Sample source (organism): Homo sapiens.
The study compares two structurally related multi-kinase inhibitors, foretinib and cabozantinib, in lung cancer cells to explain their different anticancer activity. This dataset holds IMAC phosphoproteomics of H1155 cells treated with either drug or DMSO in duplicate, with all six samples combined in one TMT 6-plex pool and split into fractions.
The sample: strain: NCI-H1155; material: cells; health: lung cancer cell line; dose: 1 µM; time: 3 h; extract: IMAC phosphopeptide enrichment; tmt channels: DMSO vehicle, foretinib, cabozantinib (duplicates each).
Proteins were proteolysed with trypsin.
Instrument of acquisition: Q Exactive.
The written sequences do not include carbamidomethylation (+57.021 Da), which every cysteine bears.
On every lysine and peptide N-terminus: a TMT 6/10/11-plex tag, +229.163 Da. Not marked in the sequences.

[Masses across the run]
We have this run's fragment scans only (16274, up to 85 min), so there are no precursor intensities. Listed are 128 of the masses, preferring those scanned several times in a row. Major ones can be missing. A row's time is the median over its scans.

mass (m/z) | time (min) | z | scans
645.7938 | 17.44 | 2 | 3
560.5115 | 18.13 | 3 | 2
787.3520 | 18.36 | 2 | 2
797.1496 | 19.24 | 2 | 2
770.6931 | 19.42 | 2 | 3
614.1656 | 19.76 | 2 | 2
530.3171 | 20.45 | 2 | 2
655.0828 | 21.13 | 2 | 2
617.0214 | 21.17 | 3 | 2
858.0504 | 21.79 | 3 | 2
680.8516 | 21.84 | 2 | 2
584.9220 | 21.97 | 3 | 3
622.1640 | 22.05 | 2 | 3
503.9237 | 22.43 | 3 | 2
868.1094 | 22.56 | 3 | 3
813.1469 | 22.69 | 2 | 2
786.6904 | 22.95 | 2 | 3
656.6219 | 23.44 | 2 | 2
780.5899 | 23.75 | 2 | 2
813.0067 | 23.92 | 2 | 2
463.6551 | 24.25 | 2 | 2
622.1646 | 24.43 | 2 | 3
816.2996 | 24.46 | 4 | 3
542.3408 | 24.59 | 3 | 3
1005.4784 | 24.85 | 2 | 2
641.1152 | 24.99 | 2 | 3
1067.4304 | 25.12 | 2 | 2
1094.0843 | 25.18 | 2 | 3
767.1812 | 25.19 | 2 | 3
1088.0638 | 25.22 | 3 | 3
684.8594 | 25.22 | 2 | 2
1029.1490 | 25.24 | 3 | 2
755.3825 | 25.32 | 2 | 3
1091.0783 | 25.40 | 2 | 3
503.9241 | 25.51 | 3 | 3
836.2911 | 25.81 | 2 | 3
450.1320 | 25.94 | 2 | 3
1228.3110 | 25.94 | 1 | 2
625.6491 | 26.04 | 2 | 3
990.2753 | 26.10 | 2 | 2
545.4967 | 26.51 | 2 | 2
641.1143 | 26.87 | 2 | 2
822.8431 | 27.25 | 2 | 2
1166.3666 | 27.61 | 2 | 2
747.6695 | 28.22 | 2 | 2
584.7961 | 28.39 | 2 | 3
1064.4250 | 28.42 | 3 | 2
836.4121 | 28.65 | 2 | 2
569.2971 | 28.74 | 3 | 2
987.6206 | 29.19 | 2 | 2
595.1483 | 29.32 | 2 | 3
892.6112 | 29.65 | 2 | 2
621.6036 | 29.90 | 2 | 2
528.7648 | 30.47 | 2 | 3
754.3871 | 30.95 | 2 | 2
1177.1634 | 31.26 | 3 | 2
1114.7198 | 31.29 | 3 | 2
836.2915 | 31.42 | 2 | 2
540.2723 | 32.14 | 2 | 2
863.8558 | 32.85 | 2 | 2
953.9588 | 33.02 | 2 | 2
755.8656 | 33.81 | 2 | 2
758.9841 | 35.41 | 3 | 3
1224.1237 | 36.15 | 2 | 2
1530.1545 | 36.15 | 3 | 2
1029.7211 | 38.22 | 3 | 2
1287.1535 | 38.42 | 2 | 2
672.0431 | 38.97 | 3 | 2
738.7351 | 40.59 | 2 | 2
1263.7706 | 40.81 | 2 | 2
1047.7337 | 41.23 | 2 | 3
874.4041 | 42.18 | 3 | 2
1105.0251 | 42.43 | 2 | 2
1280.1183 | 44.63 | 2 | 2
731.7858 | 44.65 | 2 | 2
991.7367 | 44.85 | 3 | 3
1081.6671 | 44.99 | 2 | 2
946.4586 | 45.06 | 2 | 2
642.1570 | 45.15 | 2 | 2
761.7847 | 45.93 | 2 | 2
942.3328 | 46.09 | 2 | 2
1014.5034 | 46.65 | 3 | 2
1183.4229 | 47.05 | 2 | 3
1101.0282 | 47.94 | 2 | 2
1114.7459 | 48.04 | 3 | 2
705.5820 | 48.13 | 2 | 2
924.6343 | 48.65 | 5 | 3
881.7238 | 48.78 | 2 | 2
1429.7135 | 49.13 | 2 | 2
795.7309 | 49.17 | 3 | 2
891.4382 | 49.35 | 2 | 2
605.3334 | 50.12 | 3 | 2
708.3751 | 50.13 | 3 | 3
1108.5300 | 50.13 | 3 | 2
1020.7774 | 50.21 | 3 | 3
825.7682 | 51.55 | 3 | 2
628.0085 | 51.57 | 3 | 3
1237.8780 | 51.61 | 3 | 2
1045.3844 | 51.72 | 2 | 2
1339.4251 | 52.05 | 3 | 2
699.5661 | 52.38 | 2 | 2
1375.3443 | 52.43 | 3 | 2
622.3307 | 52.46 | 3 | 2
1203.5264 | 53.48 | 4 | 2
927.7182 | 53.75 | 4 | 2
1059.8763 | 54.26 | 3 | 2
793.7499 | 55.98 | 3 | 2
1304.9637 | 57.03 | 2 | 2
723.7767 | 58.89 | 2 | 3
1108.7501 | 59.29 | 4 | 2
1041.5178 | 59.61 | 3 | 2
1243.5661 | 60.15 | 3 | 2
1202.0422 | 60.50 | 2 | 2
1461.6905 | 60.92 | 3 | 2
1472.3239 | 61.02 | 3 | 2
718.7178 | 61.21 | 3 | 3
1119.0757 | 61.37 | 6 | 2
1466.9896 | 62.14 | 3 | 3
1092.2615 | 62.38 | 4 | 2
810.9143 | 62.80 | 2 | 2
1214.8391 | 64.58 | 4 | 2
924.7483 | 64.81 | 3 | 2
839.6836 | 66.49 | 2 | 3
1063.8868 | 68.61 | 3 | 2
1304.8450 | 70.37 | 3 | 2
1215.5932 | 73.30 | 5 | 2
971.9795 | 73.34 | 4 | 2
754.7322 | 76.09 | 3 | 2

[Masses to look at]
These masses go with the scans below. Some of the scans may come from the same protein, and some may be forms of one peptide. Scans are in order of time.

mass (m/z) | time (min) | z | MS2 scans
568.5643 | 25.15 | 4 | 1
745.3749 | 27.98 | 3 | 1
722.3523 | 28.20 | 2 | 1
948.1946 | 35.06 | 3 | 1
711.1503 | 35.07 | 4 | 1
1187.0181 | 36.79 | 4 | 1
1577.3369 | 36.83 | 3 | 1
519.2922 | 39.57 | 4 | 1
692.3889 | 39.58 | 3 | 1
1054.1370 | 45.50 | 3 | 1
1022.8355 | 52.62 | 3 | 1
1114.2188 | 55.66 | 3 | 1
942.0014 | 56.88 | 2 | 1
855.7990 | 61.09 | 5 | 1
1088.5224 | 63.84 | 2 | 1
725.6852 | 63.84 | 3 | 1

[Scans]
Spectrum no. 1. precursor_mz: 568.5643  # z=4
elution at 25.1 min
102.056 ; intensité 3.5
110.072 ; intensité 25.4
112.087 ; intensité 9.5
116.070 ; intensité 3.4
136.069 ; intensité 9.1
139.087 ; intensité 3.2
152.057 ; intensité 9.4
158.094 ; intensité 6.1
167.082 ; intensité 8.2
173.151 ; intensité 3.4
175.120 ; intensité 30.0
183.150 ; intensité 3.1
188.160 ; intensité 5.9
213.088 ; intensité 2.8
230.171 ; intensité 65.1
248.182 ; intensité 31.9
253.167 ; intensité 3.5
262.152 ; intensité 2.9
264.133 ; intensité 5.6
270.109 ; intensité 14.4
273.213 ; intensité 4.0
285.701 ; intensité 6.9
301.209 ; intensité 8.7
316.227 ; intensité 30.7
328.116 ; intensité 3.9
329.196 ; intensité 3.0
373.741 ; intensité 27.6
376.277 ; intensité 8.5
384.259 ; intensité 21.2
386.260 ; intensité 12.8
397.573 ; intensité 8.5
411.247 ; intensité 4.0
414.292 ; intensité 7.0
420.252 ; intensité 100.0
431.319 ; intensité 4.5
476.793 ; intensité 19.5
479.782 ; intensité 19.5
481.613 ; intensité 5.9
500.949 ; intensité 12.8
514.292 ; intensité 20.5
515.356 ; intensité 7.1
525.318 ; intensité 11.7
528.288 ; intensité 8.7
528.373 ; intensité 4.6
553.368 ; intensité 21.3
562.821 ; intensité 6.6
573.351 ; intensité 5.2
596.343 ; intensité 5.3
Call: ALRPGDLPPS[Phospho]PDDVKR
Probability: 99%
Source protein: Tripartite motif-containing protein 3 (TRIM3, O75382)
Labelled peaks: b6^2 (420.252), tag ion (230.171), y3^2 (316.227), y1 (175.120), y4^2 (373.741), b3-NH3 (553.368), y7-H3PO4^2 (514.292), b7^2 (476.793), y6^2 (479.782), PGD internal (270.109), b8^2 (525.318), imm. R-NH3 (112.087), b1 (301.209), y2-NH3 (515.356), b2 (414.292), b3^2 (285.701), y8-H3PO4^2 (562.821), y1-NH3 (158.094), b6-H2O^2 (411.247), a1 (273.213), PDD internal (328.116), PD internal (213.088)

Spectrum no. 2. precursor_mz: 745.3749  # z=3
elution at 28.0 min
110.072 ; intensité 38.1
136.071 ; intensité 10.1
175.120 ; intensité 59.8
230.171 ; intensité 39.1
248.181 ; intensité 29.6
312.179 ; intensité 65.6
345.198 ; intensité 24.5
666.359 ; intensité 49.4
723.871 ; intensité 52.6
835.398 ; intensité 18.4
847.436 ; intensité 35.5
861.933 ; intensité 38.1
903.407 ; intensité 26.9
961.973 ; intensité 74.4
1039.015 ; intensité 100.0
Call: DQWEDRIQVWHAEHR
Probability: 99%
Source protein: Ezrin (EZR, P15311)
Labelled peaks: b13^2 (961.973), y2 (312.179), y1 (175.120), y11^2 (723.871), y10^2 (666.359), tag ion (230.171), b11^2 (861.933), imm. H (110.072), b5 (903.407), b1 (345.198), y6 (835.398)

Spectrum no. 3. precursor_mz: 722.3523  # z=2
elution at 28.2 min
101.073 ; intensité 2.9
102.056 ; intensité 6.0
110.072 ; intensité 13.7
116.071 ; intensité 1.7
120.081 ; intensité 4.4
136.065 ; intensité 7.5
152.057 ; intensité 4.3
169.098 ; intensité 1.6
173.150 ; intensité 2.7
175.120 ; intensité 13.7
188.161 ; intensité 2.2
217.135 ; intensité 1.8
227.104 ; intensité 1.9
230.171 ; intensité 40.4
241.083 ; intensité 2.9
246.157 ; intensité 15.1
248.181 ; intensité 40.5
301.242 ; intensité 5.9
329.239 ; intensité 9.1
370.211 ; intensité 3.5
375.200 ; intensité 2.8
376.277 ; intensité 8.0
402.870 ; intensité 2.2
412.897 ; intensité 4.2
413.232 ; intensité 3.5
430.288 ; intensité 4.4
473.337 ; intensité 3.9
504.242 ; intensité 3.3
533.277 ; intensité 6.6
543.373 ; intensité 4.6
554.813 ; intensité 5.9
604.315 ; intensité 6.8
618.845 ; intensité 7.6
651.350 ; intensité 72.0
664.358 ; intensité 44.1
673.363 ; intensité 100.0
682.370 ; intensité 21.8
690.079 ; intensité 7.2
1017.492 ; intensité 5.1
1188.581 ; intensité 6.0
Call: VTLTS[Phospho]EEEAR
Probability: 60%
Other possibilities: VTLT[Phospho]SEEEAR (35%)
Same sequence; the site is what is uncertain.
Source protein: L-lactate dehydrogenase A chain (LDHA, P00338)
Labelled peaks for the first candidate: p-H3PO4^2 (673.363), tag ion (230.171), y2 (246.157), y1 (175.120), b1 (329.239), imm. E (102.056), a1 (301.242), y9-H3PO4 (1017.492), b3 (543.373), b2 (430.288), y4 (504.242), y3 (375.200)

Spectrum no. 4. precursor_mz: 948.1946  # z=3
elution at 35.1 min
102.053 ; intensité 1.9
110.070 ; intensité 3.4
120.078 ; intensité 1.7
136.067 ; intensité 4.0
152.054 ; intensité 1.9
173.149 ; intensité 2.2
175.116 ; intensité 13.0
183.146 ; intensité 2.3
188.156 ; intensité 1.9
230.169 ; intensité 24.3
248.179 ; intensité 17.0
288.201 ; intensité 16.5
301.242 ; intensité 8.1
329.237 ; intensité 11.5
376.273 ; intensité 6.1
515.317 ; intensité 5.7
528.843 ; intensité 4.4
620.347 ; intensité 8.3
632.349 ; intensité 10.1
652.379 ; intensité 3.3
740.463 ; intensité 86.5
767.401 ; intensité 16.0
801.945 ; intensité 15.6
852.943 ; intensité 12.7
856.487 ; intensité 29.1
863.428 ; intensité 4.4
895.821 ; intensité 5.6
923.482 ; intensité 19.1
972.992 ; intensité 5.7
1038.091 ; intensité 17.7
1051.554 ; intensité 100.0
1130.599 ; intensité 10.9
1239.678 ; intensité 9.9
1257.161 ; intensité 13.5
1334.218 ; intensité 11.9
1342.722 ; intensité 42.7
Call: VWHDKDKDTSSDPLLELR picked at isotope +1
Probability: 99%
Source protein: WD repeat-containing protein 74 (WDR74, Q6RFH5)
Labelled peaks: b12^2 (1051.554), y6 (740.463), b8^2 (856.487), tag ion (230.169), y14^2 (1038.091), y2 (288.201), b4 (767.401), y12^2 (801.945), y17^2 (1257.161), y1 (175.116), b17^2 (1334.218), b1 (329.237), y10 (1130.599), b6 (1239.678), b6^2 (620.347), a1 (301.242), b2 (515.317), imm. H (110.070), b3 (652.379)

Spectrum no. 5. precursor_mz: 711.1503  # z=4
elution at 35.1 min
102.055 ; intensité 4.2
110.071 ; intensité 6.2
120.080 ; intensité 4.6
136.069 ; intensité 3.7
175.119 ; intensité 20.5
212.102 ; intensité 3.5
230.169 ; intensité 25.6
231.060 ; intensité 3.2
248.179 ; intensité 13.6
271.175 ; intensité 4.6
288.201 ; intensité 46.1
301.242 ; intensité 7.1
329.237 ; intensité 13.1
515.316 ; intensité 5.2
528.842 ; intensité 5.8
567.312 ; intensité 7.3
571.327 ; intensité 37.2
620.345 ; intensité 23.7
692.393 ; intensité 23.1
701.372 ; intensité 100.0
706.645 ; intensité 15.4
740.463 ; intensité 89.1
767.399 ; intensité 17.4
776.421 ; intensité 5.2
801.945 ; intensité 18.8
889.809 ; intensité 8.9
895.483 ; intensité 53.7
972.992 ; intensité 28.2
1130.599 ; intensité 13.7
Call: VWHDKDKDTSSDPLLELR
Probability: 90%
Source protein: WD repeat-containing protein 74 (WDR74, Q6RFH5)
Labelled peaks: b12^3 (701.372), y6 (740.463), y2 (288.201), b8^3 (571.327), tag ion (230.169), b6^2 (620.345), y14^3 (692.393), y1 (175.119), y12^2 (801.945), b4 (767.399), p-H2O^4 (706.645), y10 (1130.599), b1 (329.237), a1 (301.242), imm. H (110.071), b2 (515.316), y16^3 (776.421), y2-NH3 (271.175), imm. E (102.055)

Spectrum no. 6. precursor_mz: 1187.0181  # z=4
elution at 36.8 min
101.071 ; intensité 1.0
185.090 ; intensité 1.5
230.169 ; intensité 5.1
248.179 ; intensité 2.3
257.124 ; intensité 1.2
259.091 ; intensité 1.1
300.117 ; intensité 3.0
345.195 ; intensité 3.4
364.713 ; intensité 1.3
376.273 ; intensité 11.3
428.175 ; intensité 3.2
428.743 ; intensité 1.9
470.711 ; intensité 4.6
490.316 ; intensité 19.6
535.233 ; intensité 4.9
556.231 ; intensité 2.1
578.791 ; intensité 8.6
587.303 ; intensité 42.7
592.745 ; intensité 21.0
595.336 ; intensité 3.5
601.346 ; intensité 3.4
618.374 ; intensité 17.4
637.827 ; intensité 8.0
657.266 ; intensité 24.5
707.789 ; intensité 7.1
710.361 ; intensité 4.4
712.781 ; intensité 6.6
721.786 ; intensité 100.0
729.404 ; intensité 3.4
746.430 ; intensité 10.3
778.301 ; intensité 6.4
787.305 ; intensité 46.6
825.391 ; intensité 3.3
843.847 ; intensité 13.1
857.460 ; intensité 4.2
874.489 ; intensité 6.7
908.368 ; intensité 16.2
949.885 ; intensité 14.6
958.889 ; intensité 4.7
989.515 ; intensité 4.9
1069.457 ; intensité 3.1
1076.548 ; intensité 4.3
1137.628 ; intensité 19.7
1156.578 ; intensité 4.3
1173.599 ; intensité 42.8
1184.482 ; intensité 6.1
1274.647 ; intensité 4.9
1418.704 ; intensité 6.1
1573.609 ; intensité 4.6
Call: DLHDDDEDEEMLETADGESM[Oxidation]NTEESNQGSTPSDQQQNK picked at isotope +2
Probability: 75%
Other possibilities: DLHDDDEDEEMLETADGESM[Oxidation]N[Deamidated]TEESNQGSTPSDQQQNK picked at isotope +1 (10%); DLHDDDEDEEMLETADGESM[Oxidation]NTEESN[Deamidated]QGSTPSDQQQNK picked at isotope +1 (10%)
A deamidated peptide is hard to tell from a heavier isotope of the unmodified one.
Source protein: Protein phosphatase inhibitor 2 family member B (PPP1R2B, Q6NXS1) (or a close relative)
Labelled peaks for the first candidate: b10^2 (721.786), b11^2 (787.305), y8 (1173.599), y8^2 (587.303), b9^2 (657.266), b8^2 (592.745), y2 (490.316), y3 (618.374), b13^2 (908.368), b14-H2O^2 (949.885), b12^2 (843.847), y1 (376.273), y4 (746.430), y8-NH3^2 (578.791), y9^2 (637.827), y5 (874.489), b10-H2O^2 (712.781), b11-H2O^2 (778.301), b8 (1184.482), y11 (1418.704), tag ion (230.169), y6 (989.515), b7^2 (535.233), y9 (1274.647), b14^2 (958.889), b11 (1573.609), b6^2 (470.711), b4 (710.361), y7 (1076.548), y8-NH3 (1156.578), y5-NH3 (857.460), b3 (595.336), b1 (345.195), y3-NH3 (601.346), y4-NH3 (729.404), b5 (825.391), PSDQ internal (428.175), b7 (1069.457), PSD internal (300.117), PSDQQ internal (556.231), PS internal (185.090), QQ internal (257.124), EE internal (259.091), imm. Q (101.071)

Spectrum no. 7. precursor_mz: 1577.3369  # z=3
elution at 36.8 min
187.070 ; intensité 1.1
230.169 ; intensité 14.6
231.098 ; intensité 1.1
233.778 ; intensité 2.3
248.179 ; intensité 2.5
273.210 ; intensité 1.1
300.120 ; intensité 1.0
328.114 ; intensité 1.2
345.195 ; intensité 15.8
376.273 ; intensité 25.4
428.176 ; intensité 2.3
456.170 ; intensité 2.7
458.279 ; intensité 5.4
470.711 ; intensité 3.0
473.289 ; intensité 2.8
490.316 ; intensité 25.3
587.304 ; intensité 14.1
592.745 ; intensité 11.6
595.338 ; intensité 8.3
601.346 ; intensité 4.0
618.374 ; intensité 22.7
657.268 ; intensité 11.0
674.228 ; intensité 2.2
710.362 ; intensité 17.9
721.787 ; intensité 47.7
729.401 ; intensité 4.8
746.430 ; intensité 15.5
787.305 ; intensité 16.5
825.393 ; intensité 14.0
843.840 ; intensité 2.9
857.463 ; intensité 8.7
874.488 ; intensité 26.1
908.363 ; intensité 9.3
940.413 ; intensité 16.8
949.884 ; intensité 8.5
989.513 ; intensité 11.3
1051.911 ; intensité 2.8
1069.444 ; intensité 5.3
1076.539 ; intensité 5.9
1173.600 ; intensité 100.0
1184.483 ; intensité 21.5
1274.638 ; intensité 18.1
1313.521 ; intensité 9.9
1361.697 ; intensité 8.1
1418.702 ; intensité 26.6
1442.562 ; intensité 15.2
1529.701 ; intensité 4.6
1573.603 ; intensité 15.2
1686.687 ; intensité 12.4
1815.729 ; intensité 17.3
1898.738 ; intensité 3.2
Call: DLHDDDEDEEMLETADGESMNTEESNQGSTPSDQQQNK picked at isotope +3
Probability: 55%
Other possibilities: DLHDDDEDEEMLETADGESMN[Deamidated]TEESNQGSTPSDQQQNK picked at isotope +2 (20%); DLHDDDEDEEMLETADGESMNTEESN[Deamidated]QGSTPSDQQQNK picked at isotope +2 (15%); DLHDDDEDEEMLETADGESMNTEESNQ[Deamidated]GSTPSDQQQNK picked at isotope +2 (5%)
A deamidated peptide is hard to tell from a heavier isotope of the unmodified one.
Source protein: Protein phosphatase inhibitor 2 family member B (PPP1R2B, Q6NXS1) (or a close relative)
Labelled peaks for the first candidate: y8 (1173.600), b10^2 (721.787), y11 (1418.702), y5 (874.488), y1 (376.273), y2 (490.316), y3 (618.374), b8 (1184.483), y9 (1274.638), b4 (710.362), b13 (1815.729), b6 (940.413), b11^2 (787.305), b1 (345.195), y4 (746.430), b10 (1442.562), b11 (1573.603), tag ion (230.169), y8^2 (587.304), b5 (825.393), b12 (1686.687), b8^2 (592.745), y6 (989.513), b9^2 (657.268), b9 (1313.521), b13^2 (908.363), y5-NH3 (857.463), b14-H2O^2 (949.884), b3 (595.338), y7 (1076.539), b2 (458.279), b7 (1069.444), y4-NH3 (729.401), y3-NH3 (601.346), b6^2 (470.711), b12^2 (843.840), y2-NH3 (473.289), PSDQ internal (428.176), AD internal (187.070), ET internal (231.098)

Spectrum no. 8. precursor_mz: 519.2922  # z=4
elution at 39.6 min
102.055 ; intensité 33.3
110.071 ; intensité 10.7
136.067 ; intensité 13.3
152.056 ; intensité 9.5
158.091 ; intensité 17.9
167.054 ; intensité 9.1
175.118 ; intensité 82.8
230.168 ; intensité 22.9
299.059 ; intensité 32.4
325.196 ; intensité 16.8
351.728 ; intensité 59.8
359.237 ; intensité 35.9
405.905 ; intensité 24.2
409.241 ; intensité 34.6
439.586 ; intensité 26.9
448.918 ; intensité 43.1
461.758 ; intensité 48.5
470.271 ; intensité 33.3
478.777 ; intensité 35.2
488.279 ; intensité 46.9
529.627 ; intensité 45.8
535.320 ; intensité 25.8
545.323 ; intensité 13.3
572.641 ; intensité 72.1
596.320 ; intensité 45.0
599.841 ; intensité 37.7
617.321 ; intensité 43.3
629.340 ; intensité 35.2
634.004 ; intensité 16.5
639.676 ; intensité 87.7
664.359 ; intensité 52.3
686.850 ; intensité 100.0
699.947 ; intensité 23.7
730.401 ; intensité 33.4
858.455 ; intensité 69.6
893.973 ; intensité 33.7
Call: KDDRIEELEEALR
Probability: 99%
Source protein: ELKS/Rab6-interacting/CAST family member 1 (ERC1, Q8IUD2)
Labelled peaks: y11^2 (686.850), y1 (175.118), b10^3 (572.641), b10^2 (858.455), b2^2 (351.728), b7-NH3^2 (664.359), y4 (488.279), b9^3 (529.627), b11^3 (596.320), y5 (617.321), b7^3 (448.918), b6-NH3^2 (599.841), y3 (359.237), b4-NH3^2 (478.777), y10^2 (629.340), b3^2 (409.241), b11^2 (893.973), y6 (730.401), imm. E (102.055), y4-H2O (470.271), b5-NH3^2 (535.320), b6^3 (405.905), tag ion (230.168), y1-NH3 (158.091), b4^3 (325.196)

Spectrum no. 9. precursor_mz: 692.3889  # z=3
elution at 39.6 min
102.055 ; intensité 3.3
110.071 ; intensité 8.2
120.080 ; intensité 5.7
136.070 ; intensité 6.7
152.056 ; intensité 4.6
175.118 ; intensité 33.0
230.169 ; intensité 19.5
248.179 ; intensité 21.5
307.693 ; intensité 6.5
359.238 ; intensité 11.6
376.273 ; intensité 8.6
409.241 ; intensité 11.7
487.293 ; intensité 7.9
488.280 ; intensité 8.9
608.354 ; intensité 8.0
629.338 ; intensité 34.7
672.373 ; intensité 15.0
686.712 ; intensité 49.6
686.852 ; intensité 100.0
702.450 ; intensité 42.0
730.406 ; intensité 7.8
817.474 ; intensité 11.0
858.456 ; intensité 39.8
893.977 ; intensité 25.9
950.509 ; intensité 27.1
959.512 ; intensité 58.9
Call: KDDRIEELEEALR picked at isotope +1
Probability: 99%
Source protein: ELKS/Rab6-interacting/CAST family member 1 (ERC1, Q8IUD2)
Labelled peaks: y11^2 (686.852), b2 (702.450), b10^2 (858.456), y10^2 (629.338), y1 (175.118), b11^2 (893.977), tag ion (230.169), b3^2 (409.241), y3 (359.238), b3 (817.474), y4 (488.280), b6^2 (608.354), b4^2 (487.293), y6 (730.406), imm. E (102.055)

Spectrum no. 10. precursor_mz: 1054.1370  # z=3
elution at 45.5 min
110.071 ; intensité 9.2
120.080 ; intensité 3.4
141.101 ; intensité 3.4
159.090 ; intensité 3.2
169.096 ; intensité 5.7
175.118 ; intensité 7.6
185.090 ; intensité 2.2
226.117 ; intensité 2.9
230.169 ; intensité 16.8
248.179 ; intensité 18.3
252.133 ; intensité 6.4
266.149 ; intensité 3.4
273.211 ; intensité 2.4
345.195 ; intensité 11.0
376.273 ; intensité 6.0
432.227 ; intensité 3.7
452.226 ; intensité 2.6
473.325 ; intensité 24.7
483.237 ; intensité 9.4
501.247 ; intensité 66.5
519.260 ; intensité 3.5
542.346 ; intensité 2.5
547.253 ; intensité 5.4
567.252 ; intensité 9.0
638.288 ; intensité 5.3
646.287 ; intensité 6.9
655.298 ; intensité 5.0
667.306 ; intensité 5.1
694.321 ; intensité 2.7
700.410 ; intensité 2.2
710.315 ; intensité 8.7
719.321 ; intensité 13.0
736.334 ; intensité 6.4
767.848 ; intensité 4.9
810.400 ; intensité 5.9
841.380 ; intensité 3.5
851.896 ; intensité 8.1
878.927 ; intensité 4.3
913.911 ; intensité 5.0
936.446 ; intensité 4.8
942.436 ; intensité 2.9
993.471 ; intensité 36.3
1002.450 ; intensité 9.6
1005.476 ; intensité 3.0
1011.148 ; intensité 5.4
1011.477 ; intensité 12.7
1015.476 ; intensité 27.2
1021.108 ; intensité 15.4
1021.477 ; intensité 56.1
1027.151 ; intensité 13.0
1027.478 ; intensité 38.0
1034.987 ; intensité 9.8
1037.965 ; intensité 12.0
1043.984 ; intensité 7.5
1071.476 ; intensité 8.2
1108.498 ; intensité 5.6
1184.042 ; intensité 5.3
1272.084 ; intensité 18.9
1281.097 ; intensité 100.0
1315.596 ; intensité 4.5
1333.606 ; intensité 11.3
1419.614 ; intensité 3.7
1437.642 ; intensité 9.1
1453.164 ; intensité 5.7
Call: DSS[Phospho]PPGPRPTAFFCPQDGSLGAGSSAMR picked at isotope +1
Probability: 90%
Source protein: G protein-regulated inducer of neurite outgrowth 1 (GPRIN1, Q7Z2K8)
Labelled peaks: y25^2 (1281.097), b3-H3PO4 (501.247), y11 (993.471), y25-H2O^2 (1272.084), tag ion (230.169), y14 (1333.606), b1 (345.195), b17-H3PO4^2 (1034.987), y1 (175.118), y8 (736.334), PPG internal (252.133), y12 (1108.498), y23^2 (1184.042), y14^2 (667.306), b14^2 (913.911), y10 (936.446), y14-H2O (1315.596), b2 (432.227), imm. F (120.080), PQ internal (226.117)

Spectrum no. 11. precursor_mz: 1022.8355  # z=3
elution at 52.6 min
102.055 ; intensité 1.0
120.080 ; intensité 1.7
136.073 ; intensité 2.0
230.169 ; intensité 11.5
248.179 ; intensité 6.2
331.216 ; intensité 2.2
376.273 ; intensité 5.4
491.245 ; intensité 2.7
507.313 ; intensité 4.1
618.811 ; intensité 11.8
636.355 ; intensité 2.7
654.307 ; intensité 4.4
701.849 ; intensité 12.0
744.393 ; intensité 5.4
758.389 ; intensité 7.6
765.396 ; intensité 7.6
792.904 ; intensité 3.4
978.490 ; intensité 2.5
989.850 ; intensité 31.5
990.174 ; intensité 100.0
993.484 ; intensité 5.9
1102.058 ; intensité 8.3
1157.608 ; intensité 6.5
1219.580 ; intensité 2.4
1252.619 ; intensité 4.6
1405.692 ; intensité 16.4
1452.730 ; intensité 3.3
Call: TCYPLESRPS[Phospho]LSLGTITDEEMK picked at isotope +1
Probability: 95%
Source protein: Nuclear mitotic apparatus protein 1 (NUMA1, Q14980)
Labelled peaks: b10-H3PO4^2 (701.849), b8^2 (618.811), tag ion (230.169), b18-H3PO4^2 (1102.058), y4 (765.396), b11-H3PO4^2 (758.389), y19-H3PO4^2 (1157.608), b6 (993.484), y1 (376.273), y9 (1252.619), b3 (654.307), y2 (507.313), y11 (1452.730), b2 (491.245), y3 (636.355), b8-NH3 (1219.580), b1 (331.216), imm. Y (136.073), imm. E (102.055)

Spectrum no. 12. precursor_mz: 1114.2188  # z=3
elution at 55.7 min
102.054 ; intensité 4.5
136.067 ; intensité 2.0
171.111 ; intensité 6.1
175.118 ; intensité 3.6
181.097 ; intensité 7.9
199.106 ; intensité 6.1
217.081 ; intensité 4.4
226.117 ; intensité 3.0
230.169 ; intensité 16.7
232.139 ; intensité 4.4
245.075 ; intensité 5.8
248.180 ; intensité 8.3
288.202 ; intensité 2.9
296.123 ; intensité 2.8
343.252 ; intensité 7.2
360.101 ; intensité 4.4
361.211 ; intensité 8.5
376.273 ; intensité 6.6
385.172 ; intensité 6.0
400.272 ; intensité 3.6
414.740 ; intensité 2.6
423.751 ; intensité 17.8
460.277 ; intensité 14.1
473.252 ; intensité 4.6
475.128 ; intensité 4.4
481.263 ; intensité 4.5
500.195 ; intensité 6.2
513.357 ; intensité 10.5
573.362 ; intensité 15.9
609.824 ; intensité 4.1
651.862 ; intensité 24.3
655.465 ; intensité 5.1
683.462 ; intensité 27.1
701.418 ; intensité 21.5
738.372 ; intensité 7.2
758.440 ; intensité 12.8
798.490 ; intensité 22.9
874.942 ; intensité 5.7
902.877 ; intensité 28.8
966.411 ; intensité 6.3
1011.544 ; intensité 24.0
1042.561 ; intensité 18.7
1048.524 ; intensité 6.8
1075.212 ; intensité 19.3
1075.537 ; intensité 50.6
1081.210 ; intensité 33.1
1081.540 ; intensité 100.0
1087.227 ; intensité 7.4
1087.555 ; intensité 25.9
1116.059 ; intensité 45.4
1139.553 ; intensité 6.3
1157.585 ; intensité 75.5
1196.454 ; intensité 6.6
Call: MVIQGPSS[Phospho]PQGEAMVTDVLEDQKEGR picked at isotope +1
Probability: 90%
Other possibilities: MVIQGPS[Phospho]SPQGEAMVTDVLEDQKEGR picked at isotope +1 (10%)
Same sequence; the site is what is uncertain.
Source protein: TP53-binding protein 1 (TP53BP1, Q12888)
Labelled peaks for the first candidate: p-H3PO4^3 iso1 (1081.540), y18^2 (1116.059), p-H3PO4^3 (1081.210), y9^2 (651.862), b8-H3PO4 (1011.544), b4 (701.418), y5^2 (423.751), tag ion (230.169), b3 (573.362), b2 (460.277), b5 (758.440), b1 (361.211), y3^2 (181.097), imm. E (102.054), y6^2 (481.263), y2 (232.139), y1 (175.118)

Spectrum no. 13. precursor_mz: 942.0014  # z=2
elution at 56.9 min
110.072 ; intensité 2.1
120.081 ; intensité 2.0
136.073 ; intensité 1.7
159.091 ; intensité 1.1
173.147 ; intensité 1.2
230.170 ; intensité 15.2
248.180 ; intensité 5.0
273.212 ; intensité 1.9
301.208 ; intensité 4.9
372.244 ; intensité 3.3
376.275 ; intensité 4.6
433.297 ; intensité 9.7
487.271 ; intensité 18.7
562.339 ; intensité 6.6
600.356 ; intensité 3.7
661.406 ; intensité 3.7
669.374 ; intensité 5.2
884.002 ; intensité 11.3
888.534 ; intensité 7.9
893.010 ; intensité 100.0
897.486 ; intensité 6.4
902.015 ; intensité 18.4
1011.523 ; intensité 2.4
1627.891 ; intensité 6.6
Call: AADIS[Phospho]LDNLVEGK
Probability: 99%
Source protein: TP53-binding protein 1 (TP53BP1, Q12888)
Labelled peaks: p-H3PO4^2 (893.010), b3 (487.271), tag ion (230.170), y2 (433.297), y6 (888.534), y3 (562.339), b7-H3PO4 (897.486), b5-H3PO4 (669.374), b1 (301.208), y1 (376.275), y4 (661.406), b4 (600.356), b2 (372.244), b8-H3PO4 (1011.523), a1 (273.212)

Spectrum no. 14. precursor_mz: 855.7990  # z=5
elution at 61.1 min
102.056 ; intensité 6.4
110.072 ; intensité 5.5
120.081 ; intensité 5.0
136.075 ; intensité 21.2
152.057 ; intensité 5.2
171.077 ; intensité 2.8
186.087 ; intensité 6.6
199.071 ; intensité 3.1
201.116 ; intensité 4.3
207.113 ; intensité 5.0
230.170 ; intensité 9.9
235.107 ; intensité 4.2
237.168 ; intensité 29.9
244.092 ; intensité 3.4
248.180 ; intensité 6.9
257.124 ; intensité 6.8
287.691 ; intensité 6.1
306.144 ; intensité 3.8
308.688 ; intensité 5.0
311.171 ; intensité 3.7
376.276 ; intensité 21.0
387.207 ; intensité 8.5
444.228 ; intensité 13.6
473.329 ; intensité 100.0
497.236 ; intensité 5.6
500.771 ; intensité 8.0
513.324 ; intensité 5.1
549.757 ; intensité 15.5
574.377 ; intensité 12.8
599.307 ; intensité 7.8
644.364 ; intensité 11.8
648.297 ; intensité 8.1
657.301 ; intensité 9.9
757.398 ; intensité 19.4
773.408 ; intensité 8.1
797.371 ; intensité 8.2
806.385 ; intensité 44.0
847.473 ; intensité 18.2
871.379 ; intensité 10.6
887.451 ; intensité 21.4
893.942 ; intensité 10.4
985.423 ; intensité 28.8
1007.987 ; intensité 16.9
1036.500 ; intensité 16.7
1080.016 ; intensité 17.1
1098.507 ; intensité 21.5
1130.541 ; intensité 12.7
Call: TLS[Phospho]MENIQSLNAAYATSGPMYLS[Phospho]DHENVGSETPK picked at isotope +1
Probability: 40%
Other possibilities: T[Phospho]LSMENIQSLNAAYATSGPMYLS[Phospho]DHENVGSETPK picked at isotope +1 (40%)
Same sequence; the site is what is uncertain.
Source protein: ELKS/Rab6-interacting/CAST family member 1 (ERC1, Q8IUD2), if the peptide is right
Labelled peaks for the first candidate: y2 (473.329), y2^2 (237.168), b6 (985.423), b7 (1098.507), b6-H3PO4 (887.451), imm. Y (136.075), y1 (376.276), y6 (847.473), y18-H3PO4^2 (1080.016), y16-H3PO4^2 (1007.987), y17-H3PO4^2 (1036.500), y3 (574.377), y19-H3PO4^2 (1130.541), b4-H3PO4 (644.364), b5 (871.379), y14-H3PO4^2 (893.942), tag ion (230.170), b5-H3PO4 (773.408), NAA internal (257.124), NA internal (186.087), imm. E (102.056), y3^2 (287.691), imm. H (110.072), b3-H3PO4 (513.324), AY-CO internal (207.113), AY internal (235.107), AAY internal (306.144), EN internal (244.092)

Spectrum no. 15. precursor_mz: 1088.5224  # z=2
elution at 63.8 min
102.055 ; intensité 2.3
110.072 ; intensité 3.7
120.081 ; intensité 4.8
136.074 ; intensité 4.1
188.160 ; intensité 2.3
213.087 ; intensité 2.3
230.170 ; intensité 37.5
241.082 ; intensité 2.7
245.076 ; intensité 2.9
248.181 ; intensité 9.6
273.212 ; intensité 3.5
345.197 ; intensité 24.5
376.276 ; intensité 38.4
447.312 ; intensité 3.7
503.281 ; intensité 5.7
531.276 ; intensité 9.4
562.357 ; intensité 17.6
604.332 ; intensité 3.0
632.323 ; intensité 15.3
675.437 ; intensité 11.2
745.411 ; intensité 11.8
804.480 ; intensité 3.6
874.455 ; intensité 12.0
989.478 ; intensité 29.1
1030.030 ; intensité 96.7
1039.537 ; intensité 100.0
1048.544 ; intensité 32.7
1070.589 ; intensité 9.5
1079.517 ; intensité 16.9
Call: DWTLEDS[Phospho]SQELWK picked at isotope +1
Probability: 55%
Other possibilities: DWTLEDSS[Phospho]QELWK picked at isotope +1 (40%)
Same sequence; the site is what is uncertain.
Source protein: Zinc finger and BTB domain-containing protein 18 (ZBTB18, Q99592)
Labelled peaks for the first candidate: y1 (376.276), tag ion (230.170), b6 (989.478), b1 (345.197), y2 (562.357), p-NH3^2 (1079.517), b3 (632.323), b5 (874.455), b4 (745.411), y3 (675.437), b2 (531.276), a2 (503.281), y4 (804.480), a3 (604.332), imm. E (102.055)

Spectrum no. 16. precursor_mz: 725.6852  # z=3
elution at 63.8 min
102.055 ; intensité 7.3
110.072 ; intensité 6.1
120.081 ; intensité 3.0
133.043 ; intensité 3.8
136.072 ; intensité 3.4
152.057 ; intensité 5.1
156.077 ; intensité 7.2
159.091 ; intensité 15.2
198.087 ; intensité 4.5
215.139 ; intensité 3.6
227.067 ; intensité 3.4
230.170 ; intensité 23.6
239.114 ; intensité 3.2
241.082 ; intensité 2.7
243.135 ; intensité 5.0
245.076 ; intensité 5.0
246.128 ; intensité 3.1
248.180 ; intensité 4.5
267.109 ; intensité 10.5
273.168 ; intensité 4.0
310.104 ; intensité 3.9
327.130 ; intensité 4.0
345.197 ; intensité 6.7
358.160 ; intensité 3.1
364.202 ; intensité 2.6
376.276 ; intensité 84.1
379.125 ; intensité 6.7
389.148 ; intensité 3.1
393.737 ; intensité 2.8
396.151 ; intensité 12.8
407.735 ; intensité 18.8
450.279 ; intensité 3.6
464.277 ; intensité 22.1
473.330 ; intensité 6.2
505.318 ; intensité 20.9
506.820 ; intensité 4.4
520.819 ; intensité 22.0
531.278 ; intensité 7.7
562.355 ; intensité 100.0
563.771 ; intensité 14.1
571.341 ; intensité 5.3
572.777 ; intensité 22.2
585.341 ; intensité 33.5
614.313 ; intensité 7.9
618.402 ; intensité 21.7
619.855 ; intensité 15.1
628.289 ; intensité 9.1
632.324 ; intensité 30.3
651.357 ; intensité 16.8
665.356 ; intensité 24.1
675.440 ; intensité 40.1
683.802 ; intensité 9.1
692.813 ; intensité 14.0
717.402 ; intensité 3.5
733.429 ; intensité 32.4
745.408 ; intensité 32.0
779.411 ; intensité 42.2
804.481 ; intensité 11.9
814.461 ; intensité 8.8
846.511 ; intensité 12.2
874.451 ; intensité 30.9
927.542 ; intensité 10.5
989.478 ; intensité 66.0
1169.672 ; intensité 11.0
Call: DWTLEDSS[Phospho]QELWK
Probability: 70%
Other possibilities: DWTLEDS[Phospho]SQELWK (30%)
Same sequence; the site is what is uncertain.
Source protein: Zinc finger and BTB domain-containing protein 18 (ZBTB18, Q99592)
Labelled peaks for the first candidate: y2 (562.355), y1 (376.276), b6 (989.478), y3 (675.440), b4 (745.408), b5 (874.451), b3 (632.324), tag ion (230.170), imm. W (159.091), y4 (804.481), b3-H2O (614.313), b2 (531.278), imm. E (102.055), b1 (345.197), LE internal (243.135), ED internal (245.076), y2-NH3^2 (273.168), TL internal (215.139), ED-H2O internal (227.067), LED internal (358.160), y4-H2O^2 (393.737)

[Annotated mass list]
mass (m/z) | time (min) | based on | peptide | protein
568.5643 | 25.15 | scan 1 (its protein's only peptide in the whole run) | ALRPGDLPPS[Phospho]PDDVKR | TRIM3 (rests on one peptide)
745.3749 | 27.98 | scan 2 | DQWEDRIQVWHAEHR | EZR
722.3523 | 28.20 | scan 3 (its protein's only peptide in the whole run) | VTLTS[Phospho]EEEAR (site uncertain) | LDHA (rests on one peptide)
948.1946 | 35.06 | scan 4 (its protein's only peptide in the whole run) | VWHDKDKDTSSDPLLELR picked at isotope +1 | WDR74 (rests on one peptide)
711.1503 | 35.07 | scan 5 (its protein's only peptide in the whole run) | VWHDKDKDTSSDPLLELR | WDR74 (rests on one peptide)
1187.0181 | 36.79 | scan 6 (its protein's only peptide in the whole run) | DLHDDDEDEEMLETADGESM[Oxidation]NTEESNQGSTPSDQQQNK picked at isotope +2 (uncertain) | PPP1R2B (or a close relative) (rests on one peptide)
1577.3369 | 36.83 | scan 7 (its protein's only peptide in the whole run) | DLHDDDEDEEMLETADGESMNTEESNQGSTPSDQQQNK picked at isotope +3 (uncertain) | PPP1R2B (or a close relative) (rests on one peptide)
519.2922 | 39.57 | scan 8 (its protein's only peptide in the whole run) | KDDRIEELEEALR | ERC1 (rests on one peptide)
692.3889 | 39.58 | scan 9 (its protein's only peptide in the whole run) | KDDRIEELEEALR picked at isotope +1 | ERC1 (rests on one peptide)
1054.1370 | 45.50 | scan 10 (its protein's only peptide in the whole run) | DSS[Phospho]PPGPRPTAFFCPQDGSLGAGSSAMR picked at isotope +1 | GPRIN1 (rests on one peptide)
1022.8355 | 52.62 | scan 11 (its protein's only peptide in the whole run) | TCYPLESRPS[Phospho]LSLGTITDEEMK picked at isotope +1 | NUMA1 (rests on one peptide)
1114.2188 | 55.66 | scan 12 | MVIQGPSS[Phospho]PQGEAMVTDVLEDQKEGR picked at isotope +1 (site uncertain) | TP53BP1
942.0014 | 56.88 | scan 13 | AADIS[Phospho]LDNLVEGK | TP53BP1
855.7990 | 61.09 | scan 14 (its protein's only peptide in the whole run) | TLS[Phospho]MENIQSLNAAYATSGPMYLS[Phospho]DHENVGSETPK picked at isotope +1 (only a guess) | ERC1, if the peptide is right (rests on one peptide)
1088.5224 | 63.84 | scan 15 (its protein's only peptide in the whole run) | DWTLEDS[Phospho]SQELWK picked at isotope +1 (site uncertain) | ZBTB18 (rests on one peptide)
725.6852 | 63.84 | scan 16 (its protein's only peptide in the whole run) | DWTLEDSS[Phospho]QELWK (site uncertain) | ZBTB18 (rests on one peptide)

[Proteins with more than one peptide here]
- Scans 12 and 13: 2 peptides of TP53-binding protein 1 (TP53BP1, Q12888). These scans cover residues 1107-1132 and 1614-1626 of its 1972 residues.